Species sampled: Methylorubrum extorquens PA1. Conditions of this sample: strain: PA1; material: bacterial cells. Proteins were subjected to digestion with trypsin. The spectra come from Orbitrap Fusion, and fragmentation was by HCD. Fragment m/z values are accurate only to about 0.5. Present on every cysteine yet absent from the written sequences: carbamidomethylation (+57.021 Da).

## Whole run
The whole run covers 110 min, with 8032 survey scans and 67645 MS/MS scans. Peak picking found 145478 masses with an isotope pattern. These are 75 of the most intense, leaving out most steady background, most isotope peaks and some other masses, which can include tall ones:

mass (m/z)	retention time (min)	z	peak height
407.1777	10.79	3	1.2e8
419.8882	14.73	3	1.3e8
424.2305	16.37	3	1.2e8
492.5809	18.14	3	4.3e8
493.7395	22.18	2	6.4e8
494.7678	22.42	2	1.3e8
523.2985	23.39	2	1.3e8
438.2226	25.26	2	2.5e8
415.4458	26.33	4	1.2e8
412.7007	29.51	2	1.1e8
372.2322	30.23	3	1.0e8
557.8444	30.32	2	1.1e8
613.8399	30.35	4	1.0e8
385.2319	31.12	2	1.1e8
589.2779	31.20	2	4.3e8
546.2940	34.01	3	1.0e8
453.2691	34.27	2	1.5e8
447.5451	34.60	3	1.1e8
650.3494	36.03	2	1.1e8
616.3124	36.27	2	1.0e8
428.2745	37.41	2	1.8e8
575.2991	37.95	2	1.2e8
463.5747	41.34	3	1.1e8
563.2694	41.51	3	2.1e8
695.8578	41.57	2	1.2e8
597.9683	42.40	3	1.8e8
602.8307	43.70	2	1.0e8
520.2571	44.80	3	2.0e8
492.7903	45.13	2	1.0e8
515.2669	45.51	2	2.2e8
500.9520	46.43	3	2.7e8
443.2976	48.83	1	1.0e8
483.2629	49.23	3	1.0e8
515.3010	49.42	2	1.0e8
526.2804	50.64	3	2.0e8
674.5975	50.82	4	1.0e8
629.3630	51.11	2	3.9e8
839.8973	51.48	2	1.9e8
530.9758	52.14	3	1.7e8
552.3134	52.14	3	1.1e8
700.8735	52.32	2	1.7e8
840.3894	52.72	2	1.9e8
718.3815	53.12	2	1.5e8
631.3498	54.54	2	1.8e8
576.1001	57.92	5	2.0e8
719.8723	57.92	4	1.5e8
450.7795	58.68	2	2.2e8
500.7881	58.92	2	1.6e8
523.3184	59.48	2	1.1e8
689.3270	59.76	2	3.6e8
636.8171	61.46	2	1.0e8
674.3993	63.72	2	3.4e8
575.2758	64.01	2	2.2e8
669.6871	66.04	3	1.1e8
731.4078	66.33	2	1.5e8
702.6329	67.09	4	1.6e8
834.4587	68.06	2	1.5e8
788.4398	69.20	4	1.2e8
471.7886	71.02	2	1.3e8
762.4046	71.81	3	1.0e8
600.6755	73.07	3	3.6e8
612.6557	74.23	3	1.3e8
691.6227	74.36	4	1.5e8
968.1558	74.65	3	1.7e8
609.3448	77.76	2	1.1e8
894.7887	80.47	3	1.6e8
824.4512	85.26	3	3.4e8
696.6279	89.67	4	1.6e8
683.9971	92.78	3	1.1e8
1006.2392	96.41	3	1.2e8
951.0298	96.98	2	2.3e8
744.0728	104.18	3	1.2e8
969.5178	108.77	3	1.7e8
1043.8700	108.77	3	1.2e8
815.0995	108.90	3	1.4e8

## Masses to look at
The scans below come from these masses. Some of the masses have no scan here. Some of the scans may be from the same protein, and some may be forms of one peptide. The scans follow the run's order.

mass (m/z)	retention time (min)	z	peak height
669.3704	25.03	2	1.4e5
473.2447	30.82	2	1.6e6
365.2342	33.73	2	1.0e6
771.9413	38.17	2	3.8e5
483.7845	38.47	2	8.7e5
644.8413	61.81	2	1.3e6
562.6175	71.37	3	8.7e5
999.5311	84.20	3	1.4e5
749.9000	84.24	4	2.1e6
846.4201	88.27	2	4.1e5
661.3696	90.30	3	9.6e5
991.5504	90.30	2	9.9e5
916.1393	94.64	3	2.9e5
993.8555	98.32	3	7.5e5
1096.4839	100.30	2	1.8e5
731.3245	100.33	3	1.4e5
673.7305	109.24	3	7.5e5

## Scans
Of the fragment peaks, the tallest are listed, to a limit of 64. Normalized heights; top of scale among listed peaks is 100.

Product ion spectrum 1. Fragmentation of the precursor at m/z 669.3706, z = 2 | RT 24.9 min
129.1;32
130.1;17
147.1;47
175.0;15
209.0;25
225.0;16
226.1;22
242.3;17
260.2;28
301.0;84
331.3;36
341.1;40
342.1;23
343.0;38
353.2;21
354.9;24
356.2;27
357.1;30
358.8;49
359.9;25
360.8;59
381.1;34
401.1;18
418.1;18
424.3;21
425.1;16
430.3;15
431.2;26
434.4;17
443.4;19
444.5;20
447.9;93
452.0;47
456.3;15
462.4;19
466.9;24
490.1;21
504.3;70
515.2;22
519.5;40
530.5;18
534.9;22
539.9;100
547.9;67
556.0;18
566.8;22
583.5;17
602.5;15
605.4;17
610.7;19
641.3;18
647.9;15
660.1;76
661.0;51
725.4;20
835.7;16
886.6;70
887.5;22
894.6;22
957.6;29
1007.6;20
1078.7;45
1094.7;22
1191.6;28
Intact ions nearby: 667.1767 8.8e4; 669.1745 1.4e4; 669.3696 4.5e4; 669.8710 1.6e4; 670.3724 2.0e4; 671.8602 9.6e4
Top hit: GSVHAHAYALALK (prob. 99%)
From: Manganese catalase (cat, A0A1S1P8D3, Methylorubrum extorquens)
Marked peaks:
y1 147.1
y2 260.2
y3 331.3
y4 444.5
y5 515.2
y8 886.6
y9 957.6
y10 1094.7
y10^2 547.9
b4 381.1
b5 452.0
b9 894.6
b9^2 447.9
b10 1007.6
b10^2 504.3
b11 1078.7
b11^2 539.9
b12 1191.6
y1-H2O 129.1
y2-H2O 242.3
b3-H2O 226.1
b5-H2O 434.4
a4 353.2
a5 424.3
y8+i 887.5

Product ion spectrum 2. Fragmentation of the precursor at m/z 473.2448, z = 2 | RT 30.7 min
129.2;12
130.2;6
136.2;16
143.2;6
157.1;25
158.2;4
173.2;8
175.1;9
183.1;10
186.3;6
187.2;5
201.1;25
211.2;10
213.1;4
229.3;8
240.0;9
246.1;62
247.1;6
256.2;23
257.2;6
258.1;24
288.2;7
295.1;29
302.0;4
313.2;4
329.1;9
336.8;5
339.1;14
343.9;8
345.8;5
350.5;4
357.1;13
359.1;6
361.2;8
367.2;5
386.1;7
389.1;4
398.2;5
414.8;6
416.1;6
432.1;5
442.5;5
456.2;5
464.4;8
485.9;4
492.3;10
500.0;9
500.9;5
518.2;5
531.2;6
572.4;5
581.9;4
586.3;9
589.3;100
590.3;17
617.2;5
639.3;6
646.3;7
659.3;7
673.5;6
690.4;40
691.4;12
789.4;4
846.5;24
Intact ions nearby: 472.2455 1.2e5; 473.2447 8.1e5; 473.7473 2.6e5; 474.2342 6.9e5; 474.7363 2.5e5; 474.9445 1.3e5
Top hit: VGVTPMDAR (prob. 99%)
From: SDR family NAD(P)-dependent oxidoreductase (KEC54_10655, A0AAX3WK37, Methylorubrum extorquens)
Marked peaks:
y1 175.1
y2 246.1
y3 361.2
y4 492.3
y5 589.3
y5^2 295.1
y6 690.4
y6^2 345.8
y7 789.4
y8 846.5
b2 157.1
b3 256.2
b4 357.1
b4-H2O 339.1
a2 129.2
prec-H2O^2 464.4
y5+i 590.3
y6+i 691.4

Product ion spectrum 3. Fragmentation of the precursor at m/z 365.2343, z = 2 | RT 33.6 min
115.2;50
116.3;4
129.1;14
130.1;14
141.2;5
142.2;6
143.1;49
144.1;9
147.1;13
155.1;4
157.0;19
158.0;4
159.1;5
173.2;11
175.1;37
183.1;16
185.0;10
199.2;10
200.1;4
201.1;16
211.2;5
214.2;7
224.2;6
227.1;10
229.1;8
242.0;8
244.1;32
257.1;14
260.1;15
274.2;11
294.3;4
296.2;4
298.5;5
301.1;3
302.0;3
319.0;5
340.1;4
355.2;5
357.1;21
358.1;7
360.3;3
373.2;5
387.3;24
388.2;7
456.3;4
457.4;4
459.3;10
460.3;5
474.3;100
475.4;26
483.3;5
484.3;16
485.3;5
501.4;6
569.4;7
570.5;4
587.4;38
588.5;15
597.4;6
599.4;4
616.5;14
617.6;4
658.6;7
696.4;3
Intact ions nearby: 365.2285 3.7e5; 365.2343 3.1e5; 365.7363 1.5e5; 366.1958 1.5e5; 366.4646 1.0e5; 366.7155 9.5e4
Top hit: AALSIVR (prob. 99%)
From: Cysteine synthase A (KEC54_08120, A0AAX3WJ01, Methylorubrum extorquens)
Marked peaks:
y1 175.1
y2 274.2
y3 387.3
y4 474.3
y5 587.4
y5^2 294.3
b2 143.1
y1-H2O 157.0
y2-NH3 257.1
y5-H2O 569.4
a2 115.2
y3+i 388.2
y4+i 475.4
y5+i 588.5

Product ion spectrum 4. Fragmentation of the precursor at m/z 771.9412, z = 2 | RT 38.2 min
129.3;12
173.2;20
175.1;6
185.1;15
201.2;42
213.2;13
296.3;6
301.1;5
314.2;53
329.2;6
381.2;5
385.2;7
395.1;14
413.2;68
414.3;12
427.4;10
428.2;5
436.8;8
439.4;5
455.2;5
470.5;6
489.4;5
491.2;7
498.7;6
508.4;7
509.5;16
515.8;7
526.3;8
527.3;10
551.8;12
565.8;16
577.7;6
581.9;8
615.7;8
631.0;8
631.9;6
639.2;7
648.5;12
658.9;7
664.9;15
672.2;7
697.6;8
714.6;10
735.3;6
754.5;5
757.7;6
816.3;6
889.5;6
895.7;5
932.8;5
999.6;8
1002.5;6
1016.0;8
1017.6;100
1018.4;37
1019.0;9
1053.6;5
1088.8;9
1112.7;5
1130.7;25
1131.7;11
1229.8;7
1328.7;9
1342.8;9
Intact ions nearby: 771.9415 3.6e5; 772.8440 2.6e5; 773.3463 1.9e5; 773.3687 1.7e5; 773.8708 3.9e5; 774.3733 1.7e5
Top hit: TVIVIPETQSAEKK (prob. 90%)
From: Cysteine synthase A (KEC54_08120, A0AAX3WJ01, Methylorubrum extorquens)
Marked peaks:
y9 1017.6
y9^2 509.5
y10 1130.7
y10^2 565.8
y11 1229.8
y11^2 615.7
y12 1342.8
b2 201.2
b3 314.2
b4 413.2
b5 526.3
y9-H2O 999.6
y10-H2O 1112.7
b3-H2O 296.3
b5-H2O 508.4
a2 173.2
b4+i 414.3
y9+i 1018.4
y10+i 1131.7

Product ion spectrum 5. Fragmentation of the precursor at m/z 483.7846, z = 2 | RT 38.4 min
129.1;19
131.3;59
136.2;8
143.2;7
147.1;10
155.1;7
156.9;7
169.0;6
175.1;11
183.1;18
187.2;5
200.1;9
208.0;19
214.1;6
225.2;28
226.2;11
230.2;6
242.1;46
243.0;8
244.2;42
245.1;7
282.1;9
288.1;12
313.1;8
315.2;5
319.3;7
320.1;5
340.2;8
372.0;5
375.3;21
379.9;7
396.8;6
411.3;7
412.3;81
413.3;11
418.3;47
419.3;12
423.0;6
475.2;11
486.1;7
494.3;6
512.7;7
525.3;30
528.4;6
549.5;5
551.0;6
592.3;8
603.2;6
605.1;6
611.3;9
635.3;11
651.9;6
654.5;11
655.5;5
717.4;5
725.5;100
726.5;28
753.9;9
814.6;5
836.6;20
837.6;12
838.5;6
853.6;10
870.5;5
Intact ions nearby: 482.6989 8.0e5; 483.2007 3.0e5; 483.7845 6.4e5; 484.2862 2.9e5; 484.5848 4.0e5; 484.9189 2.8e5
Top hit: LQAELPAPK (prob. 99%)
From: Manganese catalase (cat, A0A1S1P8D3, Methylorubrum extorquens)
Marked peaks:
y1 147.1
y2 244.2
y3 315.2
y4 412.3
y5 525.3
y6 654.5
y7 725.5
y8 853.6
b2 242.1
b3 313.1
y1-H2O 129.1
y8-NH3 836.6
y8-H2O^2 418.3
b2-NH3 225.2
b6-NH3 635.3
a2 214.1
y4+i 413.3
y6+i 655.5
y7+i 726.5
y8-NH3+i 837.6

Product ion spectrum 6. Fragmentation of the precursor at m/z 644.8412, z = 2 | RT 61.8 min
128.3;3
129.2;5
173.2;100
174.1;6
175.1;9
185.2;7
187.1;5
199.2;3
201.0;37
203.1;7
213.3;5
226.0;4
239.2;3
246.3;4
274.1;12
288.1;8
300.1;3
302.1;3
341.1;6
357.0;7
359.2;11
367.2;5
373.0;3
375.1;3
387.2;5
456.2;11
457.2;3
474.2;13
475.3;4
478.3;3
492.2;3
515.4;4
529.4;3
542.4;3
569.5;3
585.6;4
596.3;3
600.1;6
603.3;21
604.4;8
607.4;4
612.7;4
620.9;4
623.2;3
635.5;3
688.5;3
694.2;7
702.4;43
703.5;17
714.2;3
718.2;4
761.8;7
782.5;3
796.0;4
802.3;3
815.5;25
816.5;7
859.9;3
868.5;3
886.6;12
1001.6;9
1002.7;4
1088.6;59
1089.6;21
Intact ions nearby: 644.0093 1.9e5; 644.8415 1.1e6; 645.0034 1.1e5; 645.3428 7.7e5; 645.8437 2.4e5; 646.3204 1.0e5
Top hit: TVSDAIVEDIAR (prob. 99%)
From: SDR family NAD(P)-dependent oxidoreductase (KEC54_10655, A0AAX3WK37, Methylorubrum extorquens)
Marked peaks:
y1 175.1
y2 246.3
y3 359.2
y5 603.3
y6 702.4
y8 886.6
y9 1001.6
y10 1088.6
b2 201.0
b3 288.1
y8-H2O 868.5
b5-H2O 456.2
a2 173.2
a4 375.1
b5 or y4 474.2
y7 or b8 815.5
y5+i 604.4
y6+i 703.5
y9+i 1002.7
y10+i 1089.6

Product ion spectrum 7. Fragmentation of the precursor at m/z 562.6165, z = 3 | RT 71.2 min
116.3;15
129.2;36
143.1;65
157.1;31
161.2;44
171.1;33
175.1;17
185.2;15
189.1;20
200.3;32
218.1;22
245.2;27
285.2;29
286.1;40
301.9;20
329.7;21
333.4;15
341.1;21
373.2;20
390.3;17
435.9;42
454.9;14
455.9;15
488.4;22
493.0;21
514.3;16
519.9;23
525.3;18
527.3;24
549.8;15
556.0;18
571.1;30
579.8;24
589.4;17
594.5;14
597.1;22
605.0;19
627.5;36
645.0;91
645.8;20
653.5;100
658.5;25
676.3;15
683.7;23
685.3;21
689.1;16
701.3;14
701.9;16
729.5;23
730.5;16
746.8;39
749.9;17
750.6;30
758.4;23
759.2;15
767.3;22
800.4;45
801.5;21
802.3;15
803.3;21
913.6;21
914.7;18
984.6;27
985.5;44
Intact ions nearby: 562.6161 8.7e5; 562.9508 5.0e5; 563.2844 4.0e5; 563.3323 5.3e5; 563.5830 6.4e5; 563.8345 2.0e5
Top hit: TSDEGVIAIAAMHWGK (prob. 99%)
From: SDR family NAD(P)-dependent oxidoreductase (KEC54_10655, A0AAX3WK37, Methylorubrum extorquens)
Marked peaks:
y3 390.3
y4 527.3
y5 658.5
y6 729.5
y7 800.4
y8 913.6
y9 984.6
y9^2 493.0
y12^2 627.5
b2 189.1
b6 589.4
y1-H2O 129.2
y3-NH3 373.2
b3-H2O 286.1
a2 161.2
y7+i 801.5

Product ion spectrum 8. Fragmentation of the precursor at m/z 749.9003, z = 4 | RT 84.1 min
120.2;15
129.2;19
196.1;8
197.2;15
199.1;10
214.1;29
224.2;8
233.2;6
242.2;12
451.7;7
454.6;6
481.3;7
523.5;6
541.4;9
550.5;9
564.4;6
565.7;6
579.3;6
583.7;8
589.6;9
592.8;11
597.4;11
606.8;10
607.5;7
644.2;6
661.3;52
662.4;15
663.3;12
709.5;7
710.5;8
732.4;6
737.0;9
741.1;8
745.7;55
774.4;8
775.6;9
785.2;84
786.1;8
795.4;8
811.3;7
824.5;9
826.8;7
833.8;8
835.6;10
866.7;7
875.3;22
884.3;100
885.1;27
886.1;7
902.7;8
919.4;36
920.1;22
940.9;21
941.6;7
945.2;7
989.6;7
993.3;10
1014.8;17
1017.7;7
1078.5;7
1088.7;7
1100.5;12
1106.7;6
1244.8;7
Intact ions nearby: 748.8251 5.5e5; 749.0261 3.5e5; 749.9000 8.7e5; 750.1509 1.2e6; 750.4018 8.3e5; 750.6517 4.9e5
Top hit: QITGVDLDKFLPTPNINLDKIPECQK (prob. 99%)
From: Manganese catalase (cat, A0A1S1P8D3, Methylorubrum extorquens)
Marked peaks:
y4 564.4
y5 661.3
y6 774.4
y7 902.7
y7^2 451.7
y8 1017.7
y10 1244.8
y13^2 785.2
y14^2 835.6
y15^2 884.3
y15^3 589.6
y16^2 940.9
y22^3 866.7
y24^3 919.4
b2 242.2
y1-H2O 129.2
y5-NH3 644.2
b2-H2O 224.2
b5-H2O 481.3
b6-NH3 597.4
b7-H2O 709.5
b7-NH3 710.5
b8-H2O 824.5
b10-NH3 1100.5
a2 214.1
prec-H2O^4 745.7
imm(F) 120.2
y5+i 662.4

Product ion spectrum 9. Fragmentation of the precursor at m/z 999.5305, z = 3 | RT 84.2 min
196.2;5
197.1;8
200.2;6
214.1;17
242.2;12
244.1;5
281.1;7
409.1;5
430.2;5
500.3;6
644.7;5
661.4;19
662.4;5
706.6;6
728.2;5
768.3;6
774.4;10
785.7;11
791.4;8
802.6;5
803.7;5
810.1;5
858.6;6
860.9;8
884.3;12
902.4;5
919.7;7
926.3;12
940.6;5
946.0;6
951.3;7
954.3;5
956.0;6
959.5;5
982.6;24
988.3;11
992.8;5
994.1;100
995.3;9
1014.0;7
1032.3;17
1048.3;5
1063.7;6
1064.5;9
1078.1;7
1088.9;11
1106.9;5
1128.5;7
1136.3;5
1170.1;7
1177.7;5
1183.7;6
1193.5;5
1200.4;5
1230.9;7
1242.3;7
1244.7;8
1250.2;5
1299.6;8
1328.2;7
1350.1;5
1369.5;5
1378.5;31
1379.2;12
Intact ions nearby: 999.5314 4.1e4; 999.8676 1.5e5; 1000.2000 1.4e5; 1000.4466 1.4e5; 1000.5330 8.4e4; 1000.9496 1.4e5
The same neutral mass as scan 8, in a different charge state and at about the same time. Recurring here: that scan's b2, y5, y6, y10, y15^2 and y16^2.
Top hit: QITGVDLDKFLPTPNINLDKIPECQK (prob. 90%)
From: Manganese catalase (cat, A0A1S1P8D3, Methylorubrum extorquens)
Marked peaks:
y5 661.4
y6 774.4
y10 1244.7
y15^2 884.3
y16^2 940.6
y17^2 1014.0
y18^2 1078.1
y22^2 1299.6
y24^2 1378.5
b2 242.2
b11 1230.9
b19^2 1048.3
a2 214.1
y22-H2O^3 or y22-NH3^3 860.9
y5+i 662.4

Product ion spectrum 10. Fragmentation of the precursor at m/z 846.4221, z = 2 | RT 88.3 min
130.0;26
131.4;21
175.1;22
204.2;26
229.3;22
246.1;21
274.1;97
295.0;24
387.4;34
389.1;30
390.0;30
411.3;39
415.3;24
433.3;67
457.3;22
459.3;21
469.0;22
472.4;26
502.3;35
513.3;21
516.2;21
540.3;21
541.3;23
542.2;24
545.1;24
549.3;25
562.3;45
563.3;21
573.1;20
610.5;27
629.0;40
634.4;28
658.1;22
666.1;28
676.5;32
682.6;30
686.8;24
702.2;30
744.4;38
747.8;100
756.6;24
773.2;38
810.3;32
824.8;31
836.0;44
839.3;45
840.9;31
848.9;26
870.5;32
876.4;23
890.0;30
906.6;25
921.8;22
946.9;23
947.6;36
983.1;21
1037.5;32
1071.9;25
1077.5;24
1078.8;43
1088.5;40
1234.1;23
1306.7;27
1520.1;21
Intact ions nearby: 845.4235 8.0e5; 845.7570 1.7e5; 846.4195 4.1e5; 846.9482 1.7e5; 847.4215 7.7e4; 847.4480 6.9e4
Top hit: LCLDLMAEALETQGK (prob. 99%)
From: SDR family NAD(P)-dependent oxidoreductase (KEC54_10655, A0AAX3WK37, Methylorubrum extorquens)
Marked peaks:
y2 204.2
y4 433.3
y5 562.3
y10 1077.5
b2 274.1
b3 387.4
b4 502.3
y1-NH3 130.0
y4-H2O 415.3
a2 246.1
y5+i 563.3

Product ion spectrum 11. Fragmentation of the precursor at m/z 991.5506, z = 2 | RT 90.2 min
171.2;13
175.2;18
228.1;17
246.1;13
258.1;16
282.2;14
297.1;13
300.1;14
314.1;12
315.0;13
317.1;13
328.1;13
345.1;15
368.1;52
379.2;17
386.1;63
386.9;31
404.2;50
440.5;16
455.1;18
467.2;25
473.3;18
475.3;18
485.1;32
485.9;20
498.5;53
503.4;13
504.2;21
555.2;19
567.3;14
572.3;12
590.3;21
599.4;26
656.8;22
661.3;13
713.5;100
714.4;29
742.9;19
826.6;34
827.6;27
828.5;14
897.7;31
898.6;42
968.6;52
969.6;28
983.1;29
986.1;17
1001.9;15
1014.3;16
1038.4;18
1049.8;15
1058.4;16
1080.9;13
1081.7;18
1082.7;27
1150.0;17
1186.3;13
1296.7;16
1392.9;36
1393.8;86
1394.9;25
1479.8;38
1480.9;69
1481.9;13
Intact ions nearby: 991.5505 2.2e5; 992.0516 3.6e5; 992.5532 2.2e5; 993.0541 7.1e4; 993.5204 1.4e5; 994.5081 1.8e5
Top hit: SASSAVSPDVLAAIGGTPLIR (prob. 99%)
From: Cysteine synthase A (KEC54_08120, A0AAX3WJ01, Methylorubrum extorquens)
Marked peaks:
y1 175.2
y4 498.5
y5 599.4
y7 713.5
y8 826.6
y9 897.7
y10 968.6
y11 1081.7
y14 1392.9
y15 1479.8
b3 246.1
b5 404.2
b6 503.4
b7 590.3
b3-H2O 228.1
b4-H2O 315.0
b5-H2O 386.1
b7-H2O 572.3
a6 475.3
y10^2 or b6-H2O 485.1
y7+i 714.4
y10+i 969.6

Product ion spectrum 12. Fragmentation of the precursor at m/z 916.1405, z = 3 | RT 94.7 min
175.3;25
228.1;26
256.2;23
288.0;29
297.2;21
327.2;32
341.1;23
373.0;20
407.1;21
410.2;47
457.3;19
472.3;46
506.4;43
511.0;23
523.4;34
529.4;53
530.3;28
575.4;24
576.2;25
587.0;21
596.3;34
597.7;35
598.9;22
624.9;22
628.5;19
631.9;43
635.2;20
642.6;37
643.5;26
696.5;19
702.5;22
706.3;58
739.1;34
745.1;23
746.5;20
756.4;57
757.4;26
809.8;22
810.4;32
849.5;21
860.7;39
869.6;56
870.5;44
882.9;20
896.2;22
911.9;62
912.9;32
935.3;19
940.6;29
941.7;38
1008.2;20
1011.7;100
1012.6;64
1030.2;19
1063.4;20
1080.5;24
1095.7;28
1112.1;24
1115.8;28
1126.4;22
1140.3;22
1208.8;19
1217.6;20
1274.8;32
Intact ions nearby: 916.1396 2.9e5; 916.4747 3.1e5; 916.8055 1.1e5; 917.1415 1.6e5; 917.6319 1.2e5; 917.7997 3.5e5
Top hit: SPSYASLGGDQQAESGTVAAINIGALLR (prob. 99%)
From: SDR family NAD(P)-dependent oxidoreductase (KEC54_10655, A0AAX3WK37, Methylorubrum extorquens)
Marked peaks:
y1 175.3
y2 288.0
y4 472.3
y5 529.4
y6 642.6
y7 756.4
y8 869.6
y9 940.6
y10 1011.7
y13^2 635.2
b7 706.3
b10 935.3
b11 1063.4
b14^2 696.5
b6-H2O 575.4
b5 or y10^2 506.4
y7+i 757.4
y10+i 1012.6

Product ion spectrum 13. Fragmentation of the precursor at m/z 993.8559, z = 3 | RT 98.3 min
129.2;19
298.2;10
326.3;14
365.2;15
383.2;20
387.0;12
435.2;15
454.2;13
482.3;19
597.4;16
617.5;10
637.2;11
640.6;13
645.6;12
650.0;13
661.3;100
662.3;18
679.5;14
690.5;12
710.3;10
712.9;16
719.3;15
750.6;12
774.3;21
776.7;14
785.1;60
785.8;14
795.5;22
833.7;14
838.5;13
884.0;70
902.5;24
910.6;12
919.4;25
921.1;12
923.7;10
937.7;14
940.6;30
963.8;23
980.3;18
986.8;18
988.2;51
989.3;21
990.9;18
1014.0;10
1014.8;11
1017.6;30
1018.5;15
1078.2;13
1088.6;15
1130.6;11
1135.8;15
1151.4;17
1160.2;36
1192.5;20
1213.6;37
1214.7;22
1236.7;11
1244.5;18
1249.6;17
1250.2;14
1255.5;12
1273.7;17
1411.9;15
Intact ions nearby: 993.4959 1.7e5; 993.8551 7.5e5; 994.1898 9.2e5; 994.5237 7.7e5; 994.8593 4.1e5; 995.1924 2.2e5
Compared with scan 9, this peptide measures about 17.02 Da lighter. Recurring here: scan 9's y5, y6, y10, y15^2, y16^2, y17^2 and y18^2. Shifted by that mass: scan 9's b11 to 1213.6.
Top hit: [-17.0265]-QITGVDLDKFLPTPNINLDKIPECQK (prob. 99%)
From: Manganese catalase (cat, A0A1S1P8D3, Methylorubrum extorquens)
Marked peaks:
y3 435.2
y5 661.3
y6 774.3
y7 902.5
y8 1017.6
y9 1130.6
y10 1244.5
y11^2 679.5
y13^2 785.1
y15^2 884.0
y16^2 940.6
y17^2 1014.0
y18^2 1078.2
y18^3 719.3
y19^2 1135.8
y20^2 1192.5
y21^2 1249.6
y21^3 833.7
y24^3 919.4
b3 326.3
b4 383.2
b5 482.3
b6 597.4
b7 710.3
b11 1213.6
b21^2 1160.2
b23^2 1273.7
b4-H2O 365.2
a3 298.2
a5 454.2
prec-H2O^3 988.2
y5+i 662.3
y8+i 1018.5
b11+i 1214.7

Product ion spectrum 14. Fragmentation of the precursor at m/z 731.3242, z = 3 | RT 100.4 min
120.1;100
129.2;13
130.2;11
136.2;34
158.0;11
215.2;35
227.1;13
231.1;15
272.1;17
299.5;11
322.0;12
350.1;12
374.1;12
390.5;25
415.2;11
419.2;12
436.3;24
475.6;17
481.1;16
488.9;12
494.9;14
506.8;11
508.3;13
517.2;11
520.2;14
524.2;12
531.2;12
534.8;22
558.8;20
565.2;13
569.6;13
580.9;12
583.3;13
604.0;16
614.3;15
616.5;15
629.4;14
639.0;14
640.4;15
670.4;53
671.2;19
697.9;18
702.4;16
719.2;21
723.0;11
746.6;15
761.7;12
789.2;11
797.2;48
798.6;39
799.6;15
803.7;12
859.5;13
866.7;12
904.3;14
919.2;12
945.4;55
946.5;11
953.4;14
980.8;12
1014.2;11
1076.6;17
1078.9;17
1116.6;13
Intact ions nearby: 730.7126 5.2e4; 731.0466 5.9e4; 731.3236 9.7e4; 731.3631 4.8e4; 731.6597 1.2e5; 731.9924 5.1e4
Top hit: YGEMSTLGNYMFQSFNFR (prob. 99%)
From: Manganese catalase (cat, A0A1S1P8D3, Methylorubrum extorquens)
Marked peaks:
y3 436.3
y4 583.3
y5 670.4
y6 798.6
y7 945.4
y8 1076.6
b3 350.1
b4 481.1
b9 953.4
b10 1116.6
b10^2 558.8
b12^2 697.9
imm(F) 120.1
imm(Y) 136.2
y5+i 671.2
y6+i 799.6
y7+i 946.5

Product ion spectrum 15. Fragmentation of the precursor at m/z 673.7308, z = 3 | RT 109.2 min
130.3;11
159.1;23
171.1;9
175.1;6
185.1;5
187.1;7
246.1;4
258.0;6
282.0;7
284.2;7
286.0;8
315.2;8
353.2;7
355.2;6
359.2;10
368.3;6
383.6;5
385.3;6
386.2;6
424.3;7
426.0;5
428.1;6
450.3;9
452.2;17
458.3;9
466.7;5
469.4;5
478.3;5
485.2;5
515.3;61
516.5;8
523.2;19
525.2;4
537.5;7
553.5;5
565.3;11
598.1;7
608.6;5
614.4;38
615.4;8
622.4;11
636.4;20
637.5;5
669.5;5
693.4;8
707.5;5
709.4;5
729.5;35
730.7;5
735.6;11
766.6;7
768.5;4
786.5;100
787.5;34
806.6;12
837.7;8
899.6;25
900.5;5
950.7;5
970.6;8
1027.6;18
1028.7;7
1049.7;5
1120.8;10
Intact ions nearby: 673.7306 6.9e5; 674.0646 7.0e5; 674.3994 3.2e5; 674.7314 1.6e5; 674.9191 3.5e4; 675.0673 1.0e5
Top hit: LGLPALAVAWGAIGDVGVLAR (prob. 99%)
From: SDR family NAD(P)-dependent oxidoreductase (KEC54_10655, A0AAX3WK37, Methylorubrum extorquens)
Marked peaks:
y1 175.1
y2 246.1
y3 359.2
y4 458.3
y5 515.3
y6 614.4
y7 729.5
y8 786.5
y9 899.6
y9^2 450.3
y10 970.6
y11 1027.6
b2 171.1
b3 284.2
b5 452.2
b6 565.3
b7 636.4
b8 735.6
b9 806.6
b11 1049.7
b12 1120.8
y8-H2O 768.5
imm(W) 159.1
y5+i 516.5
y6+i 615.4
b7+i 637.5
y8+i 787.5
y9+i 900.5
y11+i 1028.7

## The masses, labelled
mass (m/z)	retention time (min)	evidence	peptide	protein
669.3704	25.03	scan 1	GSVHAHAYALALK	cat
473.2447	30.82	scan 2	VGVTPMDAR	SDR family NAD(P)-dependent oxidoreductase (A0AAX3WK37)
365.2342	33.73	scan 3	AALSIVR	Cysteine synthase A (A0AAX3WJ01)
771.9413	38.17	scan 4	TVIVIPETQSAEKK	Cysteine synthase A (A0AAX3WJ01)
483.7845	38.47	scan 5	LQAELPAPK	cat
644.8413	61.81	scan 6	TVSDAIVEDIAR	SDR family NAD(P)-dependent oxidoreductase (A0AAX3WK37)
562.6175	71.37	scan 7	TSDEGVIAIAAMHWGK	SDR family NAD(P)-dependent oxidoreductase (A0AAX3WK37)
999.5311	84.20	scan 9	QITGVDLDKFLPTPNINLDKIPECQK	cat
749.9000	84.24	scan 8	QITGVDLDKFLPTPNINLDKIPECQK	cat
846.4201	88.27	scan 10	LCLDLMAEALETQGK	SDR family NAD(P)-dependent oxidoreductase (A0AAX3WK37)
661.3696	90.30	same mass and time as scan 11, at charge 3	SASSAVSPDVLAAIGGTPLIR	Cysteine synthase A (A0AAX3WJ01)
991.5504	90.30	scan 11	SASSAVSPDVLAAIGGTPLIR	Cysteine synthase A (A0AAX3WJ01)
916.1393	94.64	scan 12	SPSYASLGGDQQAESGTVAAINIGALLR	SDR family NAD(P)-dependent oxidoreductase (A0AAX3WK37)
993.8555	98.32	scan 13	[-17.0265]-QITGVDLDKFLPTPNINLDKIPECQK	cat
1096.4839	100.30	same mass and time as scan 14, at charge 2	YGEMSTLGNYMFQSFNFR	cat
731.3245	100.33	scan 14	YGEMSTLGNYMFQSFNFR	cat
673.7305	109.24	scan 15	LGLPALAVAWGAIGDVGVLAR	SDR family NAD(P)-dependent oxidoreductase (A0AAX3WK37)

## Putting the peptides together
- Scans 1, 5, 8, 9, 13 and 14: 4 peptides of Manganese catalase (cat, A0A1S1P8D3, Methylorubrum extorquens). These scans cover residues 8-16, 34-51 and 186-224 of its 307 residues.
- Scans 2, 6, 7, 10, 12 and 15: 6 peptides of SDR family NAD(P)-dependent oxidoreductase (KEC54_10655, A0AAX3WK37, Methylorubrum extorquens). These scans cover residues 2231-2251, 2263-2302, 2312-2339 and 2349-2360 of its 2468 residues.
- Scans 3, 4 and 11: 3 peptides of Cysteine synthase A (KEC54_08120, A0AAX3WJ01, Methylorubrum extorquens). These scans cover residues 2-22, 51-57 and 94-107 of its 348 residues.